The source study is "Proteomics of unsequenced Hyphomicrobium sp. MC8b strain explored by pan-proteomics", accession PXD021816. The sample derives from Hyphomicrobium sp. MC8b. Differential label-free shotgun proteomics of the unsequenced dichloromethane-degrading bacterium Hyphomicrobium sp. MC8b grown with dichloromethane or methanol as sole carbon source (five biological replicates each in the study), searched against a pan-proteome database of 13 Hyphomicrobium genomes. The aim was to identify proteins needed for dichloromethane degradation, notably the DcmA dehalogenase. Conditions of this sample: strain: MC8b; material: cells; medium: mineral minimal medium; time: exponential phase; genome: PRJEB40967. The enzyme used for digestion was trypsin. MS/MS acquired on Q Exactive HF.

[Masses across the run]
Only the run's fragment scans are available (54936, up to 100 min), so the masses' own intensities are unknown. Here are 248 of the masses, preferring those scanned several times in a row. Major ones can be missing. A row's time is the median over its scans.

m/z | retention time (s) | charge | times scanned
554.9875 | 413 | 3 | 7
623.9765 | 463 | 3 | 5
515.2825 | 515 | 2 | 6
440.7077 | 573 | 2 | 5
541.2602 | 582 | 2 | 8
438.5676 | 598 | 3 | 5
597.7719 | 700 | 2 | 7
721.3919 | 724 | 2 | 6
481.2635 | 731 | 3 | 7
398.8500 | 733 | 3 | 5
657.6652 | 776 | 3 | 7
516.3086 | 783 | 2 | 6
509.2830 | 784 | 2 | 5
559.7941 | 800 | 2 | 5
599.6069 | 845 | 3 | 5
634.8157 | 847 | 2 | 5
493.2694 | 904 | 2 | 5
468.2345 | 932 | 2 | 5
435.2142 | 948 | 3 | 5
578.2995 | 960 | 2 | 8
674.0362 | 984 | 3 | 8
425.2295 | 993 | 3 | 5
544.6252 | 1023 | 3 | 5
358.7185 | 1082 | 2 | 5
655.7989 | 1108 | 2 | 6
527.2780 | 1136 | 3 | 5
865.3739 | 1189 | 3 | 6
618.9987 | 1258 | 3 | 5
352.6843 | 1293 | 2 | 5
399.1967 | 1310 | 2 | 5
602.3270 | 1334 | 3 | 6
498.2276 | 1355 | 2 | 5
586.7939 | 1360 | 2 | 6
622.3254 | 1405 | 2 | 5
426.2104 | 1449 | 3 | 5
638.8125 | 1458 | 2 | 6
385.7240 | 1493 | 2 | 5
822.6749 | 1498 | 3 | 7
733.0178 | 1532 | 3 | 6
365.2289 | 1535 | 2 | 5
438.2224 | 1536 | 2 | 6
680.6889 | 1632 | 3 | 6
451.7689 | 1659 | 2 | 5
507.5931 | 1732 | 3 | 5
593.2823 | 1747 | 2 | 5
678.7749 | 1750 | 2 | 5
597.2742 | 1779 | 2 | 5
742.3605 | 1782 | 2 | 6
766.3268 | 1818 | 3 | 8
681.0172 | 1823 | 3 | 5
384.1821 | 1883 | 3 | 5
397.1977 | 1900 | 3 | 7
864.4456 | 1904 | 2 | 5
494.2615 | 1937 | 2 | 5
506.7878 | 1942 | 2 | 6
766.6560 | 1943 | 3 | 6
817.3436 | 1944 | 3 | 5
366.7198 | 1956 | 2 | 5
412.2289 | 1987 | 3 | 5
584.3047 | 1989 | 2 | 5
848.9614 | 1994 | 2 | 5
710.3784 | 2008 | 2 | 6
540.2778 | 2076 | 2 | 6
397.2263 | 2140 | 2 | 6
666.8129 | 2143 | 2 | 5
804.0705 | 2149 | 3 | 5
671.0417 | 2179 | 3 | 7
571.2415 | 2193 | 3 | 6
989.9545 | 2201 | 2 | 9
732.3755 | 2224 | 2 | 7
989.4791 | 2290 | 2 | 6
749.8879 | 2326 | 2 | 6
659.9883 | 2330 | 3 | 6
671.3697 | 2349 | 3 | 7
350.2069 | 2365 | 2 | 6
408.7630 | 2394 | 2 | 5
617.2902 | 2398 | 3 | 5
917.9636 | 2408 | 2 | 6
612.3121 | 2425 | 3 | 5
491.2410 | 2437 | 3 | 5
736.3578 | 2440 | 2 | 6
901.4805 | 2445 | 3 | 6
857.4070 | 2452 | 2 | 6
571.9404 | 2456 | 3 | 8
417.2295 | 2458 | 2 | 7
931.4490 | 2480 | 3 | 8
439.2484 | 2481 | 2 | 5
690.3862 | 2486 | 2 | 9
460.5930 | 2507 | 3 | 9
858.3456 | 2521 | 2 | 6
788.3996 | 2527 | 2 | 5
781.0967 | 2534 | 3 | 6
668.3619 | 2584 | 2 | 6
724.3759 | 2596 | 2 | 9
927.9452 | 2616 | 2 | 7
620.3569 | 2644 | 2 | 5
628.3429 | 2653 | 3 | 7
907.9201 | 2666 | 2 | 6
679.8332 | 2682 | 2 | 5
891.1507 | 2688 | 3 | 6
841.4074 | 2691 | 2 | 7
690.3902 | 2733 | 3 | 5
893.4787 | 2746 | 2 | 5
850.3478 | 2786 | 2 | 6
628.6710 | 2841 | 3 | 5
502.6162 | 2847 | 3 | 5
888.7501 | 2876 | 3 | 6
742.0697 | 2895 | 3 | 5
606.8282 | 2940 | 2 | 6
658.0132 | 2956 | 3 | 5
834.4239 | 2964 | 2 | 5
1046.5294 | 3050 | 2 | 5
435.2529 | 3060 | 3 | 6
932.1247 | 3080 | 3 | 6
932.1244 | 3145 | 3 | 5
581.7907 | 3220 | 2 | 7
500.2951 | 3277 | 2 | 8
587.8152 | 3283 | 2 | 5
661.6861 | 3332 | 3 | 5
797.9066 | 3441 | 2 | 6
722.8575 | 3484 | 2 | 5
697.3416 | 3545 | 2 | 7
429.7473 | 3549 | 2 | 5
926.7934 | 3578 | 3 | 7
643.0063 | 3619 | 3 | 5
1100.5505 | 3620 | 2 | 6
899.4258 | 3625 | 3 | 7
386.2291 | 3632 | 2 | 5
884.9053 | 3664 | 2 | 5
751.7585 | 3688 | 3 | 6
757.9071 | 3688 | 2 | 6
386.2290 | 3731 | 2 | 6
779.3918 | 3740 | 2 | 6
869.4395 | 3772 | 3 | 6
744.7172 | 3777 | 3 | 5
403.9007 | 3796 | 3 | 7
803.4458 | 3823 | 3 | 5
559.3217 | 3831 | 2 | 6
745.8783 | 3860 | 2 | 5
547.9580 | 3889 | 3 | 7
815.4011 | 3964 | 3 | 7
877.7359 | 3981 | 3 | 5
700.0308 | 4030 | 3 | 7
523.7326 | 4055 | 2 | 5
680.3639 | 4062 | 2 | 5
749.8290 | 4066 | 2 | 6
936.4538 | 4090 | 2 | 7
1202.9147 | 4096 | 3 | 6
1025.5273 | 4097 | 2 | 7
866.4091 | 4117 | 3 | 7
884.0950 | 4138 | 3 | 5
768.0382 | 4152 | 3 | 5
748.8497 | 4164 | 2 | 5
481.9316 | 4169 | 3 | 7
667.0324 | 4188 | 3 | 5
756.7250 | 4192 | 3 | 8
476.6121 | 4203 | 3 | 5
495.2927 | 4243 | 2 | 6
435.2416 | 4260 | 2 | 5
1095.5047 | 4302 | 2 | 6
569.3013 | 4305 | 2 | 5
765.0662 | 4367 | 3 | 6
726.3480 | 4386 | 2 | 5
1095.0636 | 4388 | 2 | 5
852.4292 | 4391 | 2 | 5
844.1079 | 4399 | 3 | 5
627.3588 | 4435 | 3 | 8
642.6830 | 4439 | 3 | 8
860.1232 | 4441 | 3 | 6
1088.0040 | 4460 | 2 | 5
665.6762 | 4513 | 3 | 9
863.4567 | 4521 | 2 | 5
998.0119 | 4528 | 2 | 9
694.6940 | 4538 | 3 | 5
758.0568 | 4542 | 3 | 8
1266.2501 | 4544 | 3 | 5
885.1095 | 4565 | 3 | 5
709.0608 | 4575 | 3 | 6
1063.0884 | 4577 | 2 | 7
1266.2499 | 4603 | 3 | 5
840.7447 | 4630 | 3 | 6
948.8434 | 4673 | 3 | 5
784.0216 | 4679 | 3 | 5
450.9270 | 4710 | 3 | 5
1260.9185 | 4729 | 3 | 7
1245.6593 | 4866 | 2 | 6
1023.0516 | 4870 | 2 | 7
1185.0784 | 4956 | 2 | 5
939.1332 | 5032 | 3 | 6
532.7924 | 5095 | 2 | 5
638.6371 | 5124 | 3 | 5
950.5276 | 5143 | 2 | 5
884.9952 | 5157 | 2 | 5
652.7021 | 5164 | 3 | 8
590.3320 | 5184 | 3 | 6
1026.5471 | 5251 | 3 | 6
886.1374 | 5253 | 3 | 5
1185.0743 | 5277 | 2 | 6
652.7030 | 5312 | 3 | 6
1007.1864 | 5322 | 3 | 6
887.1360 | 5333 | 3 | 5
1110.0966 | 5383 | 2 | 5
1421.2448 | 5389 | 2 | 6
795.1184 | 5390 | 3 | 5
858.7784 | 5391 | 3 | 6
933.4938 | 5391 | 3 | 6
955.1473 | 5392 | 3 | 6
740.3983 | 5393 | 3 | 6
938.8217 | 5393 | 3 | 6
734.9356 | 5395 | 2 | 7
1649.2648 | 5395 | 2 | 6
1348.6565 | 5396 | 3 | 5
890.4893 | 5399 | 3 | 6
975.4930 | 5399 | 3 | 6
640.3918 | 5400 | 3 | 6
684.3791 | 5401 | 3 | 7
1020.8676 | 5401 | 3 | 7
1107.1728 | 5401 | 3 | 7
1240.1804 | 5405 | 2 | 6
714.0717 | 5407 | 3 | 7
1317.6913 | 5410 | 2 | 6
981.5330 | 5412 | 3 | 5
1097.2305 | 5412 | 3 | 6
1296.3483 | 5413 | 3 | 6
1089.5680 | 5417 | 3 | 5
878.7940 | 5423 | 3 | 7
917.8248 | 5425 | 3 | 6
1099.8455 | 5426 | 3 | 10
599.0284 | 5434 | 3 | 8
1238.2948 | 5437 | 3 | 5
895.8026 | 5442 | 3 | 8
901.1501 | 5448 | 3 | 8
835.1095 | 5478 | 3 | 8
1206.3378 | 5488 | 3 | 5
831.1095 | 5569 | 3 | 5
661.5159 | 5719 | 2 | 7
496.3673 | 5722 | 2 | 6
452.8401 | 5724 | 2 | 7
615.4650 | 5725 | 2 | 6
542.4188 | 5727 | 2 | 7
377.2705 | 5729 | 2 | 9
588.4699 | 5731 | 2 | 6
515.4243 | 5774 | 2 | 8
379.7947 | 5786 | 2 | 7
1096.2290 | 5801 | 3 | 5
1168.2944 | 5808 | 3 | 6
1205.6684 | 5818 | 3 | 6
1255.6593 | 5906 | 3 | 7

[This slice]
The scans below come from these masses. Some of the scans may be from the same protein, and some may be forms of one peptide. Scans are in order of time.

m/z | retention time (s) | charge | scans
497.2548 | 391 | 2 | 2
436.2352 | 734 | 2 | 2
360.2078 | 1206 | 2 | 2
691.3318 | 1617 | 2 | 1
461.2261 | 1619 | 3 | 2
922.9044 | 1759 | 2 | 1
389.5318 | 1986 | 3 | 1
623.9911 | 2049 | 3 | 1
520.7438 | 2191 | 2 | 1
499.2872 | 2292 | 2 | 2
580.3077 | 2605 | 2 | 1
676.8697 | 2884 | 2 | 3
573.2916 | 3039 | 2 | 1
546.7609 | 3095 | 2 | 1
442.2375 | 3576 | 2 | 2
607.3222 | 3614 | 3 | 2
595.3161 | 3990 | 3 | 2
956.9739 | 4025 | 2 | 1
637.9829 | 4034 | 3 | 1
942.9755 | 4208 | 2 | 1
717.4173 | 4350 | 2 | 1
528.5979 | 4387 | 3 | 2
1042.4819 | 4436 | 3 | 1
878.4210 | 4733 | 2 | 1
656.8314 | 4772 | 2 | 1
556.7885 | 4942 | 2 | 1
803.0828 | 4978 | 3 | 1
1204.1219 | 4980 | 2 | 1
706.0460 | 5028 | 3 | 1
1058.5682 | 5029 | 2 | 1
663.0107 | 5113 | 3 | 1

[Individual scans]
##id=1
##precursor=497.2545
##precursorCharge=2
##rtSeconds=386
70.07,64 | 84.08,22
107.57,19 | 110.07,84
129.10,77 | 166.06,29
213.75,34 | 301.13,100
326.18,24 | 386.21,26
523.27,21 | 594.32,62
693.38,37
Call: YHVAHPGGR
Reliability: 0.99
Could also be: -
Protein: Uncharacterized conserved protein, DUF2126 family (SAMN04488557_3179, A0A1I7NS88, Hyphomicrobium facile)
Fragment annotation:
m/z 301.13: b2
m/z 110.07: imm H
m/z 70.07: imm P
m/z 594.32: y6
m/z 693.38: y7
m/z 386.21: y4
m/z 523.27: y5

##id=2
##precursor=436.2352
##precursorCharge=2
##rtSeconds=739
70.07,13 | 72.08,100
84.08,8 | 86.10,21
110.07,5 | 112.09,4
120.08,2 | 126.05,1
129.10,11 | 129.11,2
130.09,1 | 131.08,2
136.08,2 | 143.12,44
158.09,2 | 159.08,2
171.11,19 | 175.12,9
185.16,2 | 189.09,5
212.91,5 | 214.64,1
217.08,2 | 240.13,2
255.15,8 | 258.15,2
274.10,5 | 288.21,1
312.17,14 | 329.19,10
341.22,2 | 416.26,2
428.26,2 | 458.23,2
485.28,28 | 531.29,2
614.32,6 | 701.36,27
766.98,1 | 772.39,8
Call: VASQ(+0.98)GVGPR
Reliability: 0.99
Could also be: -
Protein: Glucose-6-phosphate isomerase (SAMN04488557_2611, A0A1I7NLN8, Hyphomicrobium facile)
Fragment annotation:
m/z 72.08: imm V
m/z 143.12: a2
m/z 485.28: y5
m/z 701.36: y7
m/z 171.11: b2
m/z 312.17: y3-NH3
m/z 70.07: imm P
m/z 329.19: y3
m/z 175.12: y1
m/z 772.39: y8
m/z 255.15: y2-NH3
m/z 614.32: y6
m/z 274.10: internal-SQ(+0.98)G
m/z 189.09: internal-SQ(+0.98)-CO
m/z 112.09: imm R-NH3
m/z 217.08: internal-SQ(+0.98)
m/z 428.26: y4
m/z 159.08: internal-AS
m/z 129.11: imm R
m/z 158.09: y1-NH3
m/z 131.08: internal-AS-CO
m/z 258.15: b3
m/z 240.13: b3-H2O
m/z 214.64: y4^2+

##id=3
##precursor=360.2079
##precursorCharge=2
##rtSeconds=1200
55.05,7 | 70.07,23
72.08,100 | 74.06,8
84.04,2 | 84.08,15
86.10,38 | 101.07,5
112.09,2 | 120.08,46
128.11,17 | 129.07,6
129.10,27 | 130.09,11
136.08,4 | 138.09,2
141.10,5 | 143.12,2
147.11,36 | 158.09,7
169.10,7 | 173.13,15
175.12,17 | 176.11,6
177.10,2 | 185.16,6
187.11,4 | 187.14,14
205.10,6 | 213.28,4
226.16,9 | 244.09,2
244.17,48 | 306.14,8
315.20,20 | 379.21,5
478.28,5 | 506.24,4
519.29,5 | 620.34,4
Call: VTGFAPK
Reliability: 0.90
Could also be: -
Protein: Phosphoribosylformylglycinamidine synthase subunit PurQ (purQ, N0BE24, Hyphomicrobium denitrificans)
Fragment annotation:
m/z 72.08: imm V
m/z 244.17: y2
m/z 120.08: imm F
m/z 147.11: y1
m/z 129.10: y1-H2O
m/z 70.07: imm P
m/z 315.20: y3
m/z 84.08: imm K-NH3
m/z 173.13: a2
m/z 130.09: y1-NH3
m/z 226.16: y2-H2O
m/z 74.06: imm T
m/z 306.14: internal-TGF
m/z 169.10: internal-AP
m/z 205.10: internal-GF
m/z 141.10: internal-AP-CO
m/z 519.29: y5
m/z 620.34: y6
m/z 177.10: internal-GF-CO

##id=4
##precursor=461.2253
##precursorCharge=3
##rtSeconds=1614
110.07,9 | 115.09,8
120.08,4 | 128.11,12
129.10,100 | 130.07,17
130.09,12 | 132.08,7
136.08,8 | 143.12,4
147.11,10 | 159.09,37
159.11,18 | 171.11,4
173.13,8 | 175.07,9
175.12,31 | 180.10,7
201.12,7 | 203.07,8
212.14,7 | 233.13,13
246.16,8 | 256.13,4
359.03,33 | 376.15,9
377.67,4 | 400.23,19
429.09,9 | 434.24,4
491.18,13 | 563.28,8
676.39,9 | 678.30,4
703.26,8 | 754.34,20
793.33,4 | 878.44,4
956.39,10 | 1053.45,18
Call: VTKPYDDETWK
Reliability: 0.99
Could also be: -
Protein: Uncharacterized conserved protein, DUF2126 family (SAMN04488557_3179, A0A1I7NS88, Hyphomicrobium facile)
Fragment annotation:
m/z 129.10: y1-H2O
m/z 159.09: imm W
m/z 1053.45: y8
m/z 491.18: internal-PYDD
m/z 130.09: y1-NH3
m/z 147.11: y1
m/z 956.39: y7
m/z 376.15: internal-PYD
m/z 173.13: a2
m/z 563.28: y4
m/z 136.08: imm Y
m/z 201.12: b2
m/z 793.33: y6
m/z 434.24: y3
m/z 678.30: y5

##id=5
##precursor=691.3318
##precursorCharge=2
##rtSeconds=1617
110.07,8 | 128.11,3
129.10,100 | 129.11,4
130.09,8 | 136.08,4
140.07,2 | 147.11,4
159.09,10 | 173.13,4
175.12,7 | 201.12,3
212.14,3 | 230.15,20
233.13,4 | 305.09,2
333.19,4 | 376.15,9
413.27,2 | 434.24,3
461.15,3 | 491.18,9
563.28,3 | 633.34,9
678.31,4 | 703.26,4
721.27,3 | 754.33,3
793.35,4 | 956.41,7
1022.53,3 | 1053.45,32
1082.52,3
Same neutral mass as scan 4, in a different charge state and at about the same time. Recurring here: that scan's b2, y1, y3, y4, y5, y7 and y8.
Call: VTKPYDDETWK
Reliability: 0.90
Could also be: -
Protein: Uncharacterized conserved protein, DUF2126 family (SAMN04488557_3179, A0A1I7NS88, Hyphomicrobium facile)
Fragment annotation:
m/z 129.10: y1-H2O
m/z 1053.45: y8
m/z 159.09: imm W
m/z 491.18: internal-PYDD
m/z 376.15: internal-PYD
m/z 130.09: y1-NH3
m/z 956.41: y7
m/z 147.11: y1
m/z 136.08: imm Y
m/z 678.31: y5
m/z 173.13: a2
m/z 333.19: y2
m/z 721.27: internal-PYDDET
m/z 563.28: y4
m/z 434.24: y3
m/z 201.12: b2
m/z 461.15: internal-DDET

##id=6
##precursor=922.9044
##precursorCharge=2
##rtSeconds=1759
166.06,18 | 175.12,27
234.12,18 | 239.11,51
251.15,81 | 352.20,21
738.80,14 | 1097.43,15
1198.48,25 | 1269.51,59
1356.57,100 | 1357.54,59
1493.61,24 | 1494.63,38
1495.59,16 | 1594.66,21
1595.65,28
Call: IHTHSATMC(+57.02)WVAC(+57.02)DR
Reliability: 0.99
Could also be: -
Protein: a variant or close relative of Glucoamylase (Glucan-1,4-alpha-glucosidase), GH15 family (SAMN04488557_1677, A0A1I7NDM0, Hyphomicrobium facile)
Fragment annotation:
m/z 1356.57: y11
m/z 251.15: b2
m/z 1269.51: y10
m/z 239.11: internal-HT
m/z 1595.65: y13 M+1
m/z 175.12: y1
m/z 1198.48: y9
m/z 1493.61: y12
m/z 352.20: b3
m/z 1594.66: y13
m/z 1097.43: y8
m/z 738.80: y12-NH3^2+

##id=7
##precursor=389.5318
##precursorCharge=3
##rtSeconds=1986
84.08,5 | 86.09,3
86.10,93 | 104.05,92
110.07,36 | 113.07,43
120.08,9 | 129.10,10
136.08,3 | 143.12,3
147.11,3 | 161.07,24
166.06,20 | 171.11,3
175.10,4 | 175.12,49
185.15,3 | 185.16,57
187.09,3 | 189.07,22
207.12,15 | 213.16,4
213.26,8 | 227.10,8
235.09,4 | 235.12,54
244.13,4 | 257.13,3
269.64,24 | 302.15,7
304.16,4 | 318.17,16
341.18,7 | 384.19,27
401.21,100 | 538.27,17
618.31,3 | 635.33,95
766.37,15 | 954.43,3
Call: VLGMMPHPER
Reliability: 0.99
Could also be: -
Protein: Phosphoribosylformylglycinamidine synthase subunit PurQ (purQ, N0BE24, Hyphomicrobium denitrificans)
Fragment annotation:
m/z 635.33: y5
m/z 86.10: imm L/I
m/z 104.05: imm M
m/z 185.16: a2
m/z 235.12: internal-PH
m/z 175.12: y1
m/z 110.07: imm H
m/z 384.19: y3-NH3
m/z 161.07: internal-GM-CO
m/z 269.64: y4^2+
m/z 189.07: internal-GM
m/z 538.27: y4
m/z 318.17: y5^2+
m/z 766.37: b7
m/z 207.12: internal-PH-CO
m/z 227.10: internal-PE
m/z 302.15: internal-LGM
m/z 213.16: b2
m/z 304.16: y2
m/z 954.43: y8
m/z 618.31: y5-NH3
m/z 171.11: internal-LG
m/z 143.12: internal-LG-CO

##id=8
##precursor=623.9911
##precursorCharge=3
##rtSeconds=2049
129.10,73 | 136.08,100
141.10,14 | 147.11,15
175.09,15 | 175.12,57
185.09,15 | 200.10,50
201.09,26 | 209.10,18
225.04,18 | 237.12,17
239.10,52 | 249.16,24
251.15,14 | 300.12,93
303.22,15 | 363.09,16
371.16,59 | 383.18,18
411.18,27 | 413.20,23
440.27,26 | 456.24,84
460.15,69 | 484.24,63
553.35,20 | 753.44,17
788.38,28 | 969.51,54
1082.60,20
Call: MAAHITYLSEEALHRK
Reliability: 0.99
Could also be: -
Protein: Homoserine O-acetyltransferase (metXA, A0A1I7NQ76, Hyphomicrobium facile)
Fragment annotation:
m/z 136.08: imm Y
m/z 129.10: y1-H2O
m/z 969.51: y8
m/z 788.38: b7
m/z 411.18: b4
m/z 440.27: y3
m/z 553.35: y4
m/z 1082.60: y9
m/z 383.18: a4
m/z 753.44: y6
m/z 175.09: a2
m/z 303.22: y2
m/z 147.11: y1

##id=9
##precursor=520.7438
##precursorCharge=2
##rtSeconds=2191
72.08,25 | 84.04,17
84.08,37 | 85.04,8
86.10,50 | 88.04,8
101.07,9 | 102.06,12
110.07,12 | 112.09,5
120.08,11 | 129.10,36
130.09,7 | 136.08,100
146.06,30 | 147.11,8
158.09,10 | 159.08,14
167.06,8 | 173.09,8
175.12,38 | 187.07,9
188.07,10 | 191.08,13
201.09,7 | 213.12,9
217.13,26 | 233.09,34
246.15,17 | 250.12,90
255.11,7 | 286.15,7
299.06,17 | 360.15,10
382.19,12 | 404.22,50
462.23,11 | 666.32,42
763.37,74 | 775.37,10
Call: NYPFDTQR
Reliability: 0.95
Could also be: -
Protein: ABC-type branched-chain amino acid transport system, substrate-binding protein (SAMN04488557_3516, A0A1I7NU19, Hyphomicrobium facile)
Fragment annotation:
m/z 136.08: imm Y
m/z 250.12: a2
m/z 763.37: y6
m/z 404.22: y3
m/z 666.32: y5
m/z 175.12: y1
m/z 84.04: imm Q-NH3
m/z 382.19: y6^2+
m/z 120.08: imm F
m/z 158.09: y1-NH3
m/z 360.15: internal-PFD
m/z 101.07: imm Q
m/z 88.04: imm D
m/z 286.15: y2-NH3
m/z 112.09: imm R-NH3

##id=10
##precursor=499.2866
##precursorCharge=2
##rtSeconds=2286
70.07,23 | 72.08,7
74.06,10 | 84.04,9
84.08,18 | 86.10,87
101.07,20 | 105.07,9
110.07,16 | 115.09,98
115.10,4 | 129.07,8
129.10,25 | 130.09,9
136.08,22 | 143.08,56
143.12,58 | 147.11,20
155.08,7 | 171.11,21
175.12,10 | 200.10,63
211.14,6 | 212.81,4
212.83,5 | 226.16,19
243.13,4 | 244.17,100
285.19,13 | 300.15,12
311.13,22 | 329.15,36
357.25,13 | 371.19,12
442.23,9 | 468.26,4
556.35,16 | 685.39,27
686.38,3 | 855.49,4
Call: AAGLEAQIPK
Reliability: 0.99
Could also be: -
Protein: a variant or close relative of Glucose-6-phosphate isomerase (SAMN04488557_2611, A0A1I7NLN8, Hyphomicrobium facile)
Fragment annotation:
m/z 244.17: y2
m/z 115.09: a2
m/z 86.10: imm L/I
m/z 200.10: b3
m/z 143.12: internal-GL-CO
m/z 143.08: b2
m/z 329.15: internal-EAQ
m/z 685.39: y6
m/z 129.10: y1-H2O
m/z 70.07: imm P
m/z 311.13: internal-EAQ-H2O
m/z 171.11: internal-GL
m/z 101.07: imm Q
m/z 147.11: y1
m/z 226.16: y2-H2O
m/z 84.08: imm K-NH3
m/z 556.35: y5
m/z 357.25: y3
m/z 371.19: internal-AGLE
m/z 300.15: internal-GLE
m/z 442.23: b5
m/z 130.09: y1-NH3
m/z 84.04: imm E-H2O
m/z 129.07: internal-AG
m/z 211.14: internal-IP
m/z 855.49: y8
m/z 243.13: internal-LE

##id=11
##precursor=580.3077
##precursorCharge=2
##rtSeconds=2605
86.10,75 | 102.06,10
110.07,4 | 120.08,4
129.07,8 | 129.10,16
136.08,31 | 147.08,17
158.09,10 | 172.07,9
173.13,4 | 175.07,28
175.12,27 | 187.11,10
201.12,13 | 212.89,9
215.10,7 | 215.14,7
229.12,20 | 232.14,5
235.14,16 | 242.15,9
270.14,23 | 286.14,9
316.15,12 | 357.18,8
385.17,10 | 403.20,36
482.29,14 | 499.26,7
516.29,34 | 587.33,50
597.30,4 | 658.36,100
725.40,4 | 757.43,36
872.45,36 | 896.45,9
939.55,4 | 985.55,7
Call: SSLDVAAIGNGR
Reliability: 0.99
Could also be: -
Protein: Glucoamylase (Glucan-1,4-alpha-glucosidase), GH15 family (SAMN04488557_1677, A0A1I7NDM0, Hyphomicrobium facile)
Fragment annotation:
m/z 658.36: y7
m/z 86.10: imm L/I
m/z 587.33: y6
m/z 757.43: y8
m/z 872.45: y9
m/z 403.20: y4
m/z 516.29: y5
m/z 175.07: b2
m/z 175.12: y1
m/z 270.14: b3-H2O
m/z 229.12: internal-LD
m/z 147.08: a2
m/z 201.12: internal-SL
m/z 316.15: internal-SLD
m/z 385.17: b4-H2O
m/z 158.09: y1-NH3
m/z 172.07: internal-GN
m/z 242.15: internal-VAA
m/z 286.14: internal-DVA
m/z 357.18: internal-DVAA
m/z 499.26: y5-NH3
m/z 985.55: y10
m/z 232.14: y2
m/z 173.13: internal-SL-CO

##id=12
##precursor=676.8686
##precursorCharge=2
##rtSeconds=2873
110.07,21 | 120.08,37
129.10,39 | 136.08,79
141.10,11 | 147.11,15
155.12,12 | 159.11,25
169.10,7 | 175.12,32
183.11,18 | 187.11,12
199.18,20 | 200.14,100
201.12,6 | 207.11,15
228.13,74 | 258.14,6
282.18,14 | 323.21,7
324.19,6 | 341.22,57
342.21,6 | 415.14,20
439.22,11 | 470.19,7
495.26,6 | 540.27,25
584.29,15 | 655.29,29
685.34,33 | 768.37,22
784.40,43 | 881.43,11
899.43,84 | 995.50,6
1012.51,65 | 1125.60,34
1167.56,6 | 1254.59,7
Call: unidentified

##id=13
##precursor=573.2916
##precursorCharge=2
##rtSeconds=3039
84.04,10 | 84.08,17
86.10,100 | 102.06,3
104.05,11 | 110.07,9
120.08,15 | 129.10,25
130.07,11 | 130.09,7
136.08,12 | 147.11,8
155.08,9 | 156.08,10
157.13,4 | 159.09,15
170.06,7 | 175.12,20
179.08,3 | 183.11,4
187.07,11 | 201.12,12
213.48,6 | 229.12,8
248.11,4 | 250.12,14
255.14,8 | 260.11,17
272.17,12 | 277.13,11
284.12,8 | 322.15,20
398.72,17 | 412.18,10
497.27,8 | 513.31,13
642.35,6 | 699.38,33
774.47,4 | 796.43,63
Call: WYPGEQLPR
Reliability: 0.99
Could also be: -
Protein: Uncharacterized conserved protein, DUF2126 family (SAMN04488557_3179, A0A1I7NS88, Hyphomicrobium facile)
Fragment annotation:
m/z 86.10: imm L/I
m/z 796.43: y7
m/z 699.38: y6
m/z 175.12: y1
m/z 322.15: a2
m/z 398.72: y7^2+
m/z 159.09: imm W
m/z 513.31: y4
m/z 272.17: y2
m/z 136.08: imm Y
m/z 187.07: internal-GE
m/z 84.04: imm E-H2O
m/z 412.18: internal-PGEQ
m/z 155.08: internal-PG
m/z 255.14: y2-NH3
m/z 284.12: internal-PGE
m/z 102.06: imm E

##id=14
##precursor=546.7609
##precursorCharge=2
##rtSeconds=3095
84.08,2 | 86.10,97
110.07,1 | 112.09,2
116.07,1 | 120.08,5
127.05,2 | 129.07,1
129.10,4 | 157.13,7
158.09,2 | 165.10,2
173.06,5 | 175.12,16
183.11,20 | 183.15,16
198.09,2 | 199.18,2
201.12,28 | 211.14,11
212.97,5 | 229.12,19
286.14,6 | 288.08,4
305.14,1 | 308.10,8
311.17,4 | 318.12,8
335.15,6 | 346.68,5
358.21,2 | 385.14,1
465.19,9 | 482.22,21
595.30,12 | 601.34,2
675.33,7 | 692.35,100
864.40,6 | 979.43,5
Call: LDGDPIFC(+57.02)R
Reliability: 0.99
Could also be: -
Protein: Glucoamylase (Glucan-1,4-alpha-glucosidase), GH15 family (SAMN04488557_1677, A0A1I7NDM0, Hyphomicrobium facile)
Fragment annotation:
m/z 692.35: y5
m/z 86.10: imm L/I
m/z 201.12: a2
m/z 482.22: y3
m/z 229.12: b2
m/z 175.12: y1
m/z 183.15: internal-PI-CO
m/z 595.30: y4
m/z 211.14: internal-PI
m/z 465.19: y3-NH3
m/z 318.12: y2-NH3
m/z 308.10: internal-FC(+57.02)
m/z 675.33: y5-NH3
m/z 335.15: y2
m/z 864.40: y7
m/z 286.14: b3
m/z 346.68: y5^2+
m/z 173.06: internal-DG
m/z 120.08: imm F
m/z 979.43: y8
m/z 288.08: internal-DGD
m/z 112.09: imm R-NH3
m/z 358.21: internal-PIF
m/z 158.09: y1-NH3

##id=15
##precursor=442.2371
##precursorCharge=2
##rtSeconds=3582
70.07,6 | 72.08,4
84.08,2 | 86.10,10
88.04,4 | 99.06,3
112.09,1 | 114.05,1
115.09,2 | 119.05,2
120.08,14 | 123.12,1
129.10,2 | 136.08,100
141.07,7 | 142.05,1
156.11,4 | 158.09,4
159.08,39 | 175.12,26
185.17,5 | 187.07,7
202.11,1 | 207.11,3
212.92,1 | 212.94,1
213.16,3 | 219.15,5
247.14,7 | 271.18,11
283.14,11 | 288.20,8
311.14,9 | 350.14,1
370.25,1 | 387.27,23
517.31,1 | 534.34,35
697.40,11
Call: DAYFVIR
Reliability: 0.99
Could also be: -
Protein: Glucoamylase (Glucan-1,4-alpha-glucosidase), GH15 family (SAMN04488557_1677, A0A1I7NDM0, Hyphomicrobium facile)
Fragment annotation:
m/z 136.08: imm Y
m/z 159.08: a2
m/z 534.34: y4
m/z 175.12: y1
m/z 387.27: y3
m/z 120.08: imm F
m/z 283.14: internal-YF-CO
m/z 697.40: y5
m/z 271.18: y2-NH3
m/z 86.10: imm L/I
m/z 311.14: internal-YF
m/z 288.20: y2
m/z 187.07: b2
m/z 247.14: internal-FV
m/z 185.17: internal-VI-CO
m/z 219.15: internal-FV-CO
m/z 72.08: imm V
m/z 88.04: a1
m/z 158.09: y1-NH3
m/z 213.16: internal-VI
m/z 517.31: y4-NH3
m/z 370.25: y3-NH3
m/z 112.09: imm R-NH3
m/z 350.14: b3

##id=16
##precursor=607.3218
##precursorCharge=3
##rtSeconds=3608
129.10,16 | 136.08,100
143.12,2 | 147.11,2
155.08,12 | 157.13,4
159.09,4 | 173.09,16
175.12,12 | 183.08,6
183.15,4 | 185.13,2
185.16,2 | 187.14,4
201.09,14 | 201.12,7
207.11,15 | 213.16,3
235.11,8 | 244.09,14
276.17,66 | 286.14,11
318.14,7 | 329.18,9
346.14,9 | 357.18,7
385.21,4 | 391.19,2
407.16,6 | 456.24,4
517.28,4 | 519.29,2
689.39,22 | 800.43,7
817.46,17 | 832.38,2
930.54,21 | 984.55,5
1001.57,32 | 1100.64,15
Call: EAYAGDIVALQGLKDTR
Reliability: 0.99
Could also be: -
Fragment annotation:
m/z 136.08: imm Y
m/z 276.17: y2
m/z 1001.57: y9
m/z 689.39: y6
m/z 930.54: y8
m/z 817.46: y7
m/z 173.09: a2
m/z 207.11: internal-AY-CO
m/z 1100.64: y10
m/z 201.09: b2
m/z 244.09: internal-AGD
m/z 175.12: y1
m/z 286.14: internal-GDI
m/z 346.14: b3-H2O
m/z 235.11: internal-AY
m/z 357.18: internal-AGDI
m/z 800.43: y7-NH3
m/z 183.08: b2-H2O
m/z 407.16: internal-YAGD
m/z 984.55: y9-NH3
m/z 157.13: internal-AL-CO
m/z 385.21: internal-GDIV
m/z 213.16: internal-IV
m/z 185.16: internal-IV-CO
m/z 391.19: y3
m/z 185.13: internal-AL
m/z 519.29: y4

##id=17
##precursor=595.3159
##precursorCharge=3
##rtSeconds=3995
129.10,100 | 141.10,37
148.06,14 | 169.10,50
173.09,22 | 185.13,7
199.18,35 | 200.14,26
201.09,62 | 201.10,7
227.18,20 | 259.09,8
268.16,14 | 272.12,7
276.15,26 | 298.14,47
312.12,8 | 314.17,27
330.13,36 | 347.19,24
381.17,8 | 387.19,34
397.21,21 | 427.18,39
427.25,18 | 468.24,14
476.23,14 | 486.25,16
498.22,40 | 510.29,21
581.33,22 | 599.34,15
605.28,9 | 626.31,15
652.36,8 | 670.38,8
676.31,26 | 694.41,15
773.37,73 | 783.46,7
Call: LVAE(+14.02)LTAAEVPAEEAKE
Reliability: 0.35
Could also be: -
Fragment annotation:
m/z 773.37: y7
m/z 298.14: internal-PAE
m/z 498.22: internal-PAEEA
m/z 427.18: internal-PAEE
m/z 330.13: internal-AEE
m/z 387.19: y7^2+
m/z 314.17: internal-VAE(+14.02)
m/z 276.15: y2
m/z 676.31: y6
m/z 347.19: y3
m/z 397.21: internal-AEVP
m/z 427.25: b4
m/z 626.31: internal-PAEEAK
m/z 694.41: b7-H2O
m/z 148.06: y1
m/z 268.16: internal-VPA
m/z 476.23: y4
m/z 605.28: y5
m/z 312.12: internal-AEE-H2O
m/z 272.12: internal-AAE
m/z 783.46: b8

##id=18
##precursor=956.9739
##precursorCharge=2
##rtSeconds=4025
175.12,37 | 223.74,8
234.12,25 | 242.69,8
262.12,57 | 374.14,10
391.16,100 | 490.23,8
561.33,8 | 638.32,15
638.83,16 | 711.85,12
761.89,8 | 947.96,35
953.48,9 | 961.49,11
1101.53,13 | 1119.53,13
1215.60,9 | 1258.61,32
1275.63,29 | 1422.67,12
Call: NFEVFPINAYEAEGRR picked at isotope +1
Reliability: 0.90
Could also be: -
Protein: Uncharacterized conserved protein, DUF2126 family (SAMN04488557_3179, A0A1I7NS88, Hyphomicrobium facile)
Fragment annotation:
m/z 391.16: b3
m/z 262.12: b2
m/z 175.12: y1
m/z 947.96: parent-NH3^2+
m/z 1258.61: y11-NH3
m/z 1275.63: y11
m/z 234.12: a2
m/z 638.32: y11^2+
m/z 711.85: y12^2+
m/z 961.49: b8
m/z 374.14: b3-NH3
m/z 490.23: b4

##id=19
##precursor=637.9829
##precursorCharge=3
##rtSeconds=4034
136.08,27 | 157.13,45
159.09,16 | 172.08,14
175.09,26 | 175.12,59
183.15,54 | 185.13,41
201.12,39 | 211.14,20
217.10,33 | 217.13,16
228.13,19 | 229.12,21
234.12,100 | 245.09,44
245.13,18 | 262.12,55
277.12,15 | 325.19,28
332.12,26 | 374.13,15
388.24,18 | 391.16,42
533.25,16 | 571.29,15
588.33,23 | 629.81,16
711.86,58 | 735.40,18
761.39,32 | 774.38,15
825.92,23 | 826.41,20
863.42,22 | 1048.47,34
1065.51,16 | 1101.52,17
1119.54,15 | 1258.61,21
Call: NFEVFPINAYEAEGRR
Reliability: 0.90
Could also be: -
Protein: Uncharacterized conserved protein, DUF2126 family (SAMN04488557_3179, A0A1I7NS88, Hyphomicrobium facile)
Fragment annotation:
m/z 234.12: a2
m/z 175.12: y1
m/z 711.86: y12^2+
m/z 262.12: b2
m/z 183.15: internal-PI-CO
m/z 245.09: b2-NH3
m/z 391.16: b3
m/z 201.12: internal-EV-CO
m/z 1048.47: y9-NH3
m/z 761.39: y13^2+
m/z 325.19: internal-PIN
m/z 136.08: imm Y
m/z 825.92: y14^2+
m/z 588.33: y5
m/z 229.12: internal-EV
m/z 1258.61: y11-NH3
m/z 211.14: internal-PI
m/z 228.13: internal-IN
m/z 245.13: internal-FP
m/z 388.24: y3
m/z 629.81: y11-NH3^2+
m/z 533.25: y9^2+
m/z 1065.51: y9
m/z 217.13: internal-FP-CO
m/z 277.12: internal-FE
m/z 571.29: y5-NH3
m/z 374.13: b3-NH3

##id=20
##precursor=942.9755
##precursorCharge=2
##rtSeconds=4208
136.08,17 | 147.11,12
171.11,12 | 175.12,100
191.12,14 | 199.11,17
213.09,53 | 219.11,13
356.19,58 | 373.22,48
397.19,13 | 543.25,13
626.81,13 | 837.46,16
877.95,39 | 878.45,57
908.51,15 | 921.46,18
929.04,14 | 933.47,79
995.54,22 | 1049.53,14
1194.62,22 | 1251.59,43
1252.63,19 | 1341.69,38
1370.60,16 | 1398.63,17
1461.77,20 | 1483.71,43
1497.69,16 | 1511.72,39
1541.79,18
Call: none found

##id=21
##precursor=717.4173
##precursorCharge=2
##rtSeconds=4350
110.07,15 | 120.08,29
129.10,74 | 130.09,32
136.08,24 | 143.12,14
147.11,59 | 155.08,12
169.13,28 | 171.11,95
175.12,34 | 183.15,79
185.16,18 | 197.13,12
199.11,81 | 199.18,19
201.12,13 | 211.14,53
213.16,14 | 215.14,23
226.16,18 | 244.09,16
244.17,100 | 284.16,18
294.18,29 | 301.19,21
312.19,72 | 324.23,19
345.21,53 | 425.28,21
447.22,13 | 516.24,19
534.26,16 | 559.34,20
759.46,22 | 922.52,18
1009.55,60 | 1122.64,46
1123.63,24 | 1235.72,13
Call: TPILSYSLTITPK
Reliability: 0.99
Could also be: -
Protein: Uncharacterized conserved protein, DUF2126 family (SAMN04488557_3179, A0A1I7NS88, Hyphomicrobium facile)
Fragment annotation:
m/z 244.17: y2
m/z 171.11: a2
m/z 199.11: b2
m/z 183.15: internal-PI-CO
m/z 129.10: y1-H2O
m/z 312.19: b3
m/z 1009.55: y9
m/z 147.11: y1
m/z 345.21: y3
m/z 211.14: internal-PI
m/z 1122.64: y10
m/z 130.09: y1-NH3
m/z 294.18: b3-H2O
m/z 136.08: imm Y
m/z 215.14: internal-LT
m/z 759.46: y7
m/z 425.28: b4
m/z 559.34: y5
m/z 324.23: internal-PIL
m/z 226.16: y2-H2O
m/z 922.52: y8
m/z 201.12: internal-LS
m/z 1235.72: y11
m/z 197.13: internal-LT-H2O

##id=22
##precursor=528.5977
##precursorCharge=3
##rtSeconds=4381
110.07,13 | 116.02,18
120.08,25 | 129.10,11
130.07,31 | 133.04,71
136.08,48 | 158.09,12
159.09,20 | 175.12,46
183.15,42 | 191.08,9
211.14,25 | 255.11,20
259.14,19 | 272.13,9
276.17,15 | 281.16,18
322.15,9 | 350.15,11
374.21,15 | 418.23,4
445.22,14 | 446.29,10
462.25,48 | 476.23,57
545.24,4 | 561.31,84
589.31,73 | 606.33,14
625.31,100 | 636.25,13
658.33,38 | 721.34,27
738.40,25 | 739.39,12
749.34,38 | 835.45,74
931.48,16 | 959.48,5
Call: DRFGIC(+57.02)PLYWTR
Reliability: 0.99
Could also be: -
Protein: asparagine synthase (glutamine-hydrolyzing) (HYPDE_33678, N0B5W1, Hyphomicrobium denitrificans)
Fragment annotation:
m/z 625.31: y4
m/z 561.31: a5
m/z 835.45: y6
m/z 589.31: b5
m/z 133.04: imm C(cam)
m/z 476.23: b4
m/z 462.25: y3
m/z 136.08: imm Y
m/z 175.12: y1
m/z 183.15: internal-PL-CO
m/z 749.34: b6
m/z 721.34: a6
m/z 738.40: y5
m/z 120.08: imm F
m/z 211.14: internal-PL
m/z 255.11: b2-NH3
m/z 159.09: imm W
m/z 259.14: y2-NH3
m/z 931.48: a8
m/z 374.21: internal-PLY
m/z 276.17: y2
m/z 445.22: y3-NH3
m/z 158.09: y1-NH3
m/z 350.15: internal-YW
m/z 272.13: b2
m/z 322.15: internal-YW-CO
m/z 959.48: b8
m/z 418.23: y6^2+

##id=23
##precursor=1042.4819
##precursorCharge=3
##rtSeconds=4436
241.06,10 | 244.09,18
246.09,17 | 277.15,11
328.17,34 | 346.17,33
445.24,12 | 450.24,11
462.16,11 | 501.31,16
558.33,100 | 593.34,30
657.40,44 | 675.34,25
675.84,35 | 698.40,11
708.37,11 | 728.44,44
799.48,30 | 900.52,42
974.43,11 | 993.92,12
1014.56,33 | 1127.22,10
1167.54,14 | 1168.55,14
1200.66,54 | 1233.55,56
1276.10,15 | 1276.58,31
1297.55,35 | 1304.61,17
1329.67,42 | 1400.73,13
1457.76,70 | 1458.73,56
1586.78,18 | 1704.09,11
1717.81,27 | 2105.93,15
Call: LSMGGEPTFVAADDMEAAEWNTAAVGPTKR picked at isotope +3
Reliability: 0.90
Could also be: -
Protein: Uncharacterized conserved protein, DUF2126 family (SAMN04488557_3179, A0A1I7NS88, Hyphomicrobium facile)
Fragment annotation:
m/z 558.33: y5
m/z 1200.66: y11
m/z 657.40: y6
m/z 728.44: y7
m/z 900.52: y9
m/z 1329.67: y12
m/z 328.17: internal-PTF-H2O
m/z 1014.56: y10
m/z 346.17: internal-PTF
m/z 1276.58: b13
m/z 799.48: y8
m/z 244.09: internal-GGE
m/z 246.09: internal-MGG
m/z 501.31: y4
m/z 1400.73: y13
m/z 445.24: internal-PTFV

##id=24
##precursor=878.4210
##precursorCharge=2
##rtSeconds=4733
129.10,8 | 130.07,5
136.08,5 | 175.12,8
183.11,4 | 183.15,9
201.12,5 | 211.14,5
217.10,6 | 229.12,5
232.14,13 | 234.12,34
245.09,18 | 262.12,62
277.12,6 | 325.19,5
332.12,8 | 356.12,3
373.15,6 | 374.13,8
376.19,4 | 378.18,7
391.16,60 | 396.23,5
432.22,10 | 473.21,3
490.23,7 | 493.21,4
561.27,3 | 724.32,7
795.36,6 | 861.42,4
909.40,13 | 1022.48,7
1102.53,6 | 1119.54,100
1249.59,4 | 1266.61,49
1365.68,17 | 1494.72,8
Against scan 19, the neutral mass is about 156.10 Da lighter. The peaks in common include that scan's b2, b3 and y1. Shifted by that mass: that scan's y3 to 232.14 (y2 here), y5 to 432.22 (y4 here), y9 to 909.40 (y8 here).
Call: NFEVFPINAYEAEGR
Reliability: 0.99
Could also be: -
Protein: Uncharacterized conserved protein, DUF2126 family (SAMN04488557_3179, A0A1I7NS88, Hyphomicrobium facile)
Fragment annotation:
m/z 1119.54: y10
m/z 262.12: b2
m/z 391.16: b3
m/z 1266.61: y11
m/z 234.12: a2
m/z 245.09: b2-NH3
m/z 1365.68: y12
m/z 232.14: y2
m/z 909.40: y8
m/z 432.22: y4
m/z 183.15: internal-PI-CO
m/z 374.13: b3-NH3
m/z 1494.72: y13
m/z 175.12: y1
m/z 490.23: b4
m/z 1022.48: y9
m/z 724.32: y6
m/z 277.12: internal-FE
m/z 795.36: y7
m/z 373.15: b3-H2O
m/z 136.08: imm Y
m/z 201.12: internal-EV-CO
m/z 229.12: internal-EV
m/z 325.19: internal-PIN
m/z 396.23: internal-PINA
m/z 211.14: internal-PI
m/z 376.19: internal-FEV
m/z 1249.59: y11-NH3
m/z 561.27: y5
m/z 473.21: b4-NH3

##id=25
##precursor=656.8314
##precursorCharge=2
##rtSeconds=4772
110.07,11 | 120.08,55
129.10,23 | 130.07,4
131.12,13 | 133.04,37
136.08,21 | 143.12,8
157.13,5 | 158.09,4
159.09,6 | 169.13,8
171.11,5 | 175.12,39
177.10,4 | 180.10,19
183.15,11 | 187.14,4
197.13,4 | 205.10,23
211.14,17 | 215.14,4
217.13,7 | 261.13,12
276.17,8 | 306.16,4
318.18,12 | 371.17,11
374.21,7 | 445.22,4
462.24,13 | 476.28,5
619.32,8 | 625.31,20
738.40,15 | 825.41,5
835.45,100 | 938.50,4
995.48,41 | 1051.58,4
Relative to scan 22, this peptide measures about 271.12 Da lighter. Recurring here: scan 22's y1, y2, y3, y4, y5 and y6. Moved by the same mass: scan 22's b4 to 205.10 (b2 here), b5 to 318.18 (b3 here).
Call: FGIC(+57.02)PLYWTR
Reliability: 0.99
Could also be: -
Protein: asparagine synthase (glutamine-hydrolyzing) (HYPDE_33678, N0B5W1, Hyphomicrobium denitrificans)
Fragment annotation:
m/z 835.45: y6
m/z 120.08: imm F
m/z 995.48: y7
m/z 175.12: y1
m/z 133.04: imm C(cam)
m/z 205.10: b2
m/z 136.08: imm Y
m/z 625.31: y4
m/z 211.14: internal-PL
m/z 738.40: y5
m/z 462.24: y3
m/z 318.18: b3
m/z 183.15: internal-PL-CO
m/z 371.17: internal-IC(+57.02)P
m/z 276.17: y2
m/z 143.12: internal-GI-CO
m/z 374.21: internal-PLY
m/z 159.09: imm W
m/z 171.11: internal-GI
m/z 177.10: a2
m/z 158.09: y1-NH3
m/z 445.22: y3-NH3

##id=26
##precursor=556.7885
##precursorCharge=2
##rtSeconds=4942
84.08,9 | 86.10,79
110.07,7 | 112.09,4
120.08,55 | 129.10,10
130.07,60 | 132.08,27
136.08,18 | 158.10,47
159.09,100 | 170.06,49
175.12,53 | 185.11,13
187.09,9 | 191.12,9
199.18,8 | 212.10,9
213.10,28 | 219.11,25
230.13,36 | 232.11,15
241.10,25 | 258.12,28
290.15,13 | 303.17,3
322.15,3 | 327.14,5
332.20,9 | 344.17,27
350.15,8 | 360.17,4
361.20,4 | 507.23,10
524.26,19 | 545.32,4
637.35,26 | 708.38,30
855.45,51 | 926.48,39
Call: WAFALYWR
Reliability: 0.99
Could also be: -
Protein: Uncharacterized conserved protein, DUF2126 family (SAMN04488557_3179, A0A1I7NS88, Hyphomicrobium facile)
Fragment annotation:
m/z 159.09: imm W
m/z 86.10: imm L/I
m/z 120.08: imm F
m/z 175.12: y1
m/z 855.45: y6
m/z 926.48: y7
m/z 230.13: a2
m/z 708.38: y5
m/z 258.12: b2
m/z 344.17: y2-NH3
m/z 637.35: y4
m/z 219.11: internal-AF
m/z 524.26: y3
m/z 136.08: imm Y
m/z 290.15: internal-AFA
m/z 507.23: y3-NH3
m/z 191.12: internal-AF-CO
m/z 332.20: internal-FAL
m/z 350.15: internal-YW
m/z 361.20: y2
m/z 112.09: imm R-NH3
m/z 322.15: internal-YW-CO

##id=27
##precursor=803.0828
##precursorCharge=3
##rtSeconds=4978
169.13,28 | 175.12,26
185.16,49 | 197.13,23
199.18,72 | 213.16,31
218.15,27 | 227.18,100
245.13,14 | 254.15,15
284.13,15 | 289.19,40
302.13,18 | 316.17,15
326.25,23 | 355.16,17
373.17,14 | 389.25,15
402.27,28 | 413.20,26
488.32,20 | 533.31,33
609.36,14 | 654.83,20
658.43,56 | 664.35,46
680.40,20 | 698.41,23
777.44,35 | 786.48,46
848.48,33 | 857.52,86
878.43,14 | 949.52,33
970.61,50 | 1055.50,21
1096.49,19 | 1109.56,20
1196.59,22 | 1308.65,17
Call: LLVATEAPVTDTSC(+57.02)TALM(+31.99)LLAGK
Reliability: 0.35
Could also be: -
Protein: asparagine synthase (glutamine-hydrolyzing) (HYPDE_33678, N0B5W1, Hyphomicrobium denitrificans), if the peptide is right
Fragment annotation:
m/z 227.18: b2
m/z 199.18: a2
m/z 664.35: y6
m/z 777.44: y7
m/z 848.48: y8
m/z 949.52: y9
m/z 326.25: b3
m/z 698.41: b7
m/z 1196.59: y11
m/z 1109.56: y10
m/z 680.40: b7-H2O
m/z 373.17: internal-ATEA
m/z 609.36: b6-H2O

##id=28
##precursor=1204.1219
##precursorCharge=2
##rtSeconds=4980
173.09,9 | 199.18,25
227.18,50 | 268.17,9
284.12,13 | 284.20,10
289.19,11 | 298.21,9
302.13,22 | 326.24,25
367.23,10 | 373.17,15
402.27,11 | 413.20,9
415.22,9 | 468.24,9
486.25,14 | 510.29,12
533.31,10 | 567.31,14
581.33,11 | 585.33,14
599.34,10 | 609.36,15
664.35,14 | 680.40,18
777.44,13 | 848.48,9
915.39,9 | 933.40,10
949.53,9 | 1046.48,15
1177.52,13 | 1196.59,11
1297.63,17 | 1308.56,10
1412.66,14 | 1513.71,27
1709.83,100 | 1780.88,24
Call: LLVATEAPVTDTSC(+57.02)TALM(+31.99)LLAGK
Reliability: 0.85
Could also be: -
Protein: asparagine synthase (glutamine-hydrolyzing) (HYPDE_33678, N0B5W1, Hyphomicrobium denitrificans)
Fragment annotation:
m/z 1709.83: y16
m/z 227.18: b2
m/z 1513.71: y14
m/z 199.18: a2
m/z 326.24: b3
m/z 1780.88: y17
m/z 680.40: b7-H2O
m/z 1297.63: y12
m/z 609.36: b6-H2O
m/z 1412.66: y13
m/z 664.35: y6
m/z 777.44: y7
m/z 1196.59: y11
m/z 949.53: y9
m/z 413.20: internal-PVTD
m/z 848.48: y8
m/z 173.09: internal-AT

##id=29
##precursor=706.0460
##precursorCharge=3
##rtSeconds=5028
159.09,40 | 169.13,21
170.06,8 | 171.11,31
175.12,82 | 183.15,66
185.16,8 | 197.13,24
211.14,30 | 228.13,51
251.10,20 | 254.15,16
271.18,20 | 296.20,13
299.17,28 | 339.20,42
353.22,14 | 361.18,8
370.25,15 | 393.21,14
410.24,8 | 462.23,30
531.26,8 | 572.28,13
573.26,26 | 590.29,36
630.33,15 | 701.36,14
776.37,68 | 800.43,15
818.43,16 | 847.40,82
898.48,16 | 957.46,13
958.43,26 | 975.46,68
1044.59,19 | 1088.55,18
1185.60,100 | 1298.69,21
Call: LGQVASYVLPIQAWQTADR
Reliability: 0.99
Could also be: -
Protein: Uncharacterized conserved protein, DUF2126 family (SAMN04488557_3179, A0A1I7NS88, Hyphomicrobium facile)
Fragment annotation:
m/z 1185.60: y10
m/z 847.40: y7
m/z 175.12: y1
m/z 776.37: y6
m/z 975.46: y8
m/z 183.15: internal-LP-CO
m/z 228.13: internal-QV
m/z 339.20: internal-PIQ
m/z 159.09: imm W
m/z 590.29: y5
m/z 171.11: b2
m/z 211.14: internal-LP
m/z 462.23: y4
m/z 299.17: b3
m/z 573.26: y5-NH3
m/z 958.43: y8-NH3
m/z 1298.69: y11
m/z 271.18: a3
m/z 251.10: internal-SY
m/z 1088.55: y9
m/z 818.43: b8
m/z 800.43: b8-H2O
m/z 701.36: b7-H2O
m/z 957.46: y8-H2O
m/z 572.28: y5-H2O
m/z 410.24: internal-PIQA
m/z 361.18: y3

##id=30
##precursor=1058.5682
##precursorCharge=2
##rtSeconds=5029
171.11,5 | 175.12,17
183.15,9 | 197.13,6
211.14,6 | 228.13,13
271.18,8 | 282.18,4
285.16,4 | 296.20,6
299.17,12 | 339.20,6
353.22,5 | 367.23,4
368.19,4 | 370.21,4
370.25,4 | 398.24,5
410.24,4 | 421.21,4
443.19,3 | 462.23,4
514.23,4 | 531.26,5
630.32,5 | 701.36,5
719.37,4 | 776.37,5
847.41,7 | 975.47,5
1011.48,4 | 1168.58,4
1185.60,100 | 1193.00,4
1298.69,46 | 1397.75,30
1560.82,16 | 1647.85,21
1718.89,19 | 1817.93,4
Same neutral mass as scan 29, at another charge and at about the same time. The peaks in common include scan 29's b3, y1, y4, y6, y7, y8, y10 and y11.
Call: LGQVASYVLPIQAWQTADR
Reliability: 0.99
Could also be: -
Protein: Uncharacterized conserved protein, DUF2126 family (SAMN04488557_3179, A0A1I7NS88, Hyphomicrobium facile)
Fragment annotation:
m/z 1185.60: y10
m/z 1298.69: y11
m/z 1397.75: y12
m/z 1647.85: y14
m/z 1718.89: y15
m/z 175.12: y1
m/z 1560.82: y13
m/z 228.13: internal-QV
m/z 299.17: b3
m/z 183.15: internal-LP-CO
m/z 271.18: a3
m/z 847.41: y7
m/z 211.14: internal-LP
m/z 339.20: internal-PIQ
m/z 701.36: b7-H2O
m/z 975.47: y8
m/z 776.37: y6
m/z 398.24: b4
m/z 171.11: b2
m/z 1168.58: y10-NH3
m/z 462.23: y4
m/z 370.25: a4
m/z 719.37: b7
m/z 410.24: internal-PIQA
m/z 285.16: internal-GQV
m/z 421.21: internal-VASY

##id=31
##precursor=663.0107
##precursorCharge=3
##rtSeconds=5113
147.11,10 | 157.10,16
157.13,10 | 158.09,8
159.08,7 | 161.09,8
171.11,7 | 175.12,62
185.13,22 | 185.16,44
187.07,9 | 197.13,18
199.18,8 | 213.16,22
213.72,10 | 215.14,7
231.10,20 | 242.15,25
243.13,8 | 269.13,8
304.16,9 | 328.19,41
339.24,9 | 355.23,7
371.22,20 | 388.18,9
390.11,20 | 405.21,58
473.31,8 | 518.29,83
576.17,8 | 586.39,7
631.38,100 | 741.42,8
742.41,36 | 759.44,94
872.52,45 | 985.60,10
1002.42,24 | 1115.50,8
Call: unidentified

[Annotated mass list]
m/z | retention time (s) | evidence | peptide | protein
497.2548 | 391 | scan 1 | YHVAHPGGR | Uncharacterized conserved protein, DUF2126 family (A0A1I7NS88)
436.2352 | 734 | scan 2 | VASQ(+0.98)GVGPR | Glucose-6-phosphate isomerase (A0A1I7NLN8)
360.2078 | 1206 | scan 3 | VTGFAPK | purQ
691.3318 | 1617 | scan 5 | VTKPYDDETWK | Uncharacterized conserved protein, DUF2126 family (A0A1I7NS88)
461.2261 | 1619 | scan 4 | VTKPYDDETWK | Uncharacterized conserved protein, DUF2126 family (A0A1I7NS88)
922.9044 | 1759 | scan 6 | IHTHSATMC(+57.02)WVAC(+57.02)DR | a variant or close relative of Glucoamylase (Glucan-1,4-alpha-glucosidase), GH15 family (A0A1I7NDM0)
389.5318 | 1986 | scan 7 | VLGMMPHPER | purQ
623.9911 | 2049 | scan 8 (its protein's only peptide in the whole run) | MAAHITYLSEEALHRK | metXA (rests on one peptide)
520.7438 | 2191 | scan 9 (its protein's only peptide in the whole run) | NYPFDTQR | ABC-type branched-chain amino acid transport system, substrate-binding protein (A0A1I7NU19) (rests on one peptide)
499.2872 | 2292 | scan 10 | AAGLEAQIPK | a variant or close relative of Glucose-6-phosphate isomerase (A0A1I7NLN8)
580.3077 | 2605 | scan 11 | SSLDVAAIGNGR | Glucoamylase (Glucan-1,4-alpha-glucosidase), GH15 family (A0A1I7NDM0)
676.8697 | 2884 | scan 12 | unknown | -
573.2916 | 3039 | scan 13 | WYPGEQLPR | Uncharacterized conserved protein, DUF2126 family (A0A1I7NS88)
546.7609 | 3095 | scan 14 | LDGDPIFC(+57.02)R | Glucoamylase (Glucan-1,4-alpha-glucosidase), GH15 family (A0A1I7NDM0)
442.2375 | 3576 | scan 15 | DAYFVIR | Glucoamylase (Glucan-1,4-alpha-glucosidase), GH15 family (A0A1I7NDM0)
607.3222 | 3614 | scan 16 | EAYAGDIVALQGLKDTR | -
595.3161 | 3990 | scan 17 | LVAE(+14.02)LTAAEVPAEEAKE (only a guess) | -
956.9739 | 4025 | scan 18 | NFEVFPINAYEAEGRR picked at isotope +1 | Uncharacterized conserved protein, DUF2126 family (A0A1I7NS88)
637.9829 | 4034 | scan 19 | NFEVFPINAYEAEGRR | Uncharacterized conserved protein, DUF2126 family (A0A1I7NS88)
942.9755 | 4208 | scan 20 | unknown | -
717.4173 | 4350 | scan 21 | TPILSYSLTITPK | Uncharacterized conserved protein, DUF2126 family (A0A1I7NS88)
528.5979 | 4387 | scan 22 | DRFGIC(+57.02)PLYWTR | asparagine synthase (glutamine-hydrolyzing) (N0B5W1)
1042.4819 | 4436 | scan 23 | LSMGGEPTFVAADDMEAAEWNTAAVGPTKR picked at isotope +3 | Uncharacterized conserved protein, DUF2126 family (A0A1I7NS88)
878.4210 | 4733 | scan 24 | NFEVFPINAYEAEGR | Uncharacterized conserved protein, DUF2126 family (A0A1I7NS88)
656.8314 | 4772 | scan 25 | FGIC(+57.02)PLYWTR | asparagine synthase (glutamine-hydrolyzing) (N0B5W1)
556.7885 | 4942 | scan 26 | WAFALYWR | Uncharacterized conserved protein, DUF2126 family (A0A1I7NS88)
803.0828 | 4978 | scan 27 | LLVATEAPVTDTSC(+57.02)TALM(+31.99)LLAGK (only a guess) | asparagine synthase (glutamine-hydrolyzing) (N0B5W1), if the peptide is right
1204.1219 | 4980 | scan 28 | LLVATEAPVTDTSC(+57.02)TALM(+31.99)LLAGK | asparagine synthase (glutamine-hydrolyzing) (N0B5W1)
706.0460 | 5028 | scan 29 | LGQVASYVLPIQAWQTADR | Uncharacterized conserved protein, DUF2126 family (A0A1I7NS88)
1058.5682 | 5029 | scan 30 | LGQVASYVLPIQAWQTADR | Uncharacterized conserved protein, DUF2126 family (A0A1I7NS88)
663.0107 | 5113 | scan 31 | unknown | -

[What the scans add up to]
- Scans 1, 4, 5, 13, 18, 19, 21, 23, 24, 26, 29 and 30: 9 peptides of Uncharacterized conserved protein, DUF2126 family (SAMN04488557_3179, A0A1I7NS88, Hyphomicrobium facile). These scans cover residues 36-48, 297-307, 327-356, 383-399, 489-507 and 1040-1064 of its 1100 residues.
- Scans 2 and 10: 2 peptides of Glucose-6-phosphate isomerase (SAMN04488557_2611, A0A1I7NLN8, Hyphomicrobium facile) or of its close relatives.
- Scans 3 and 7: 2 peptides of Phosphoribosylformylglycinamidine synthase subunit PurQ (purQ, N0BE24, Hyphomicrobium denitrificans). These scans cover residues 25-31 and 198-207 of its 234 residues.
- Scans 6, 11, 14 and 15: 4 peptides of Glucoamylase (Glucan-1,4-alpha-glucosidase), GH15 family (SAMN04488557_1677, A0A1I7NDM0, Hyphomicrobium facile) or of its close relatives.
- Scans 22, 25 and 28: 3 peptides of asparagine synthase (glutamine-hydrolyzing) (HYPDE_33678, N0B5W1, Hyphomicrobium denitrificans). These scans cover residues 140-151 and 343-365 of its 679 residues. Scan 27 may belong here too.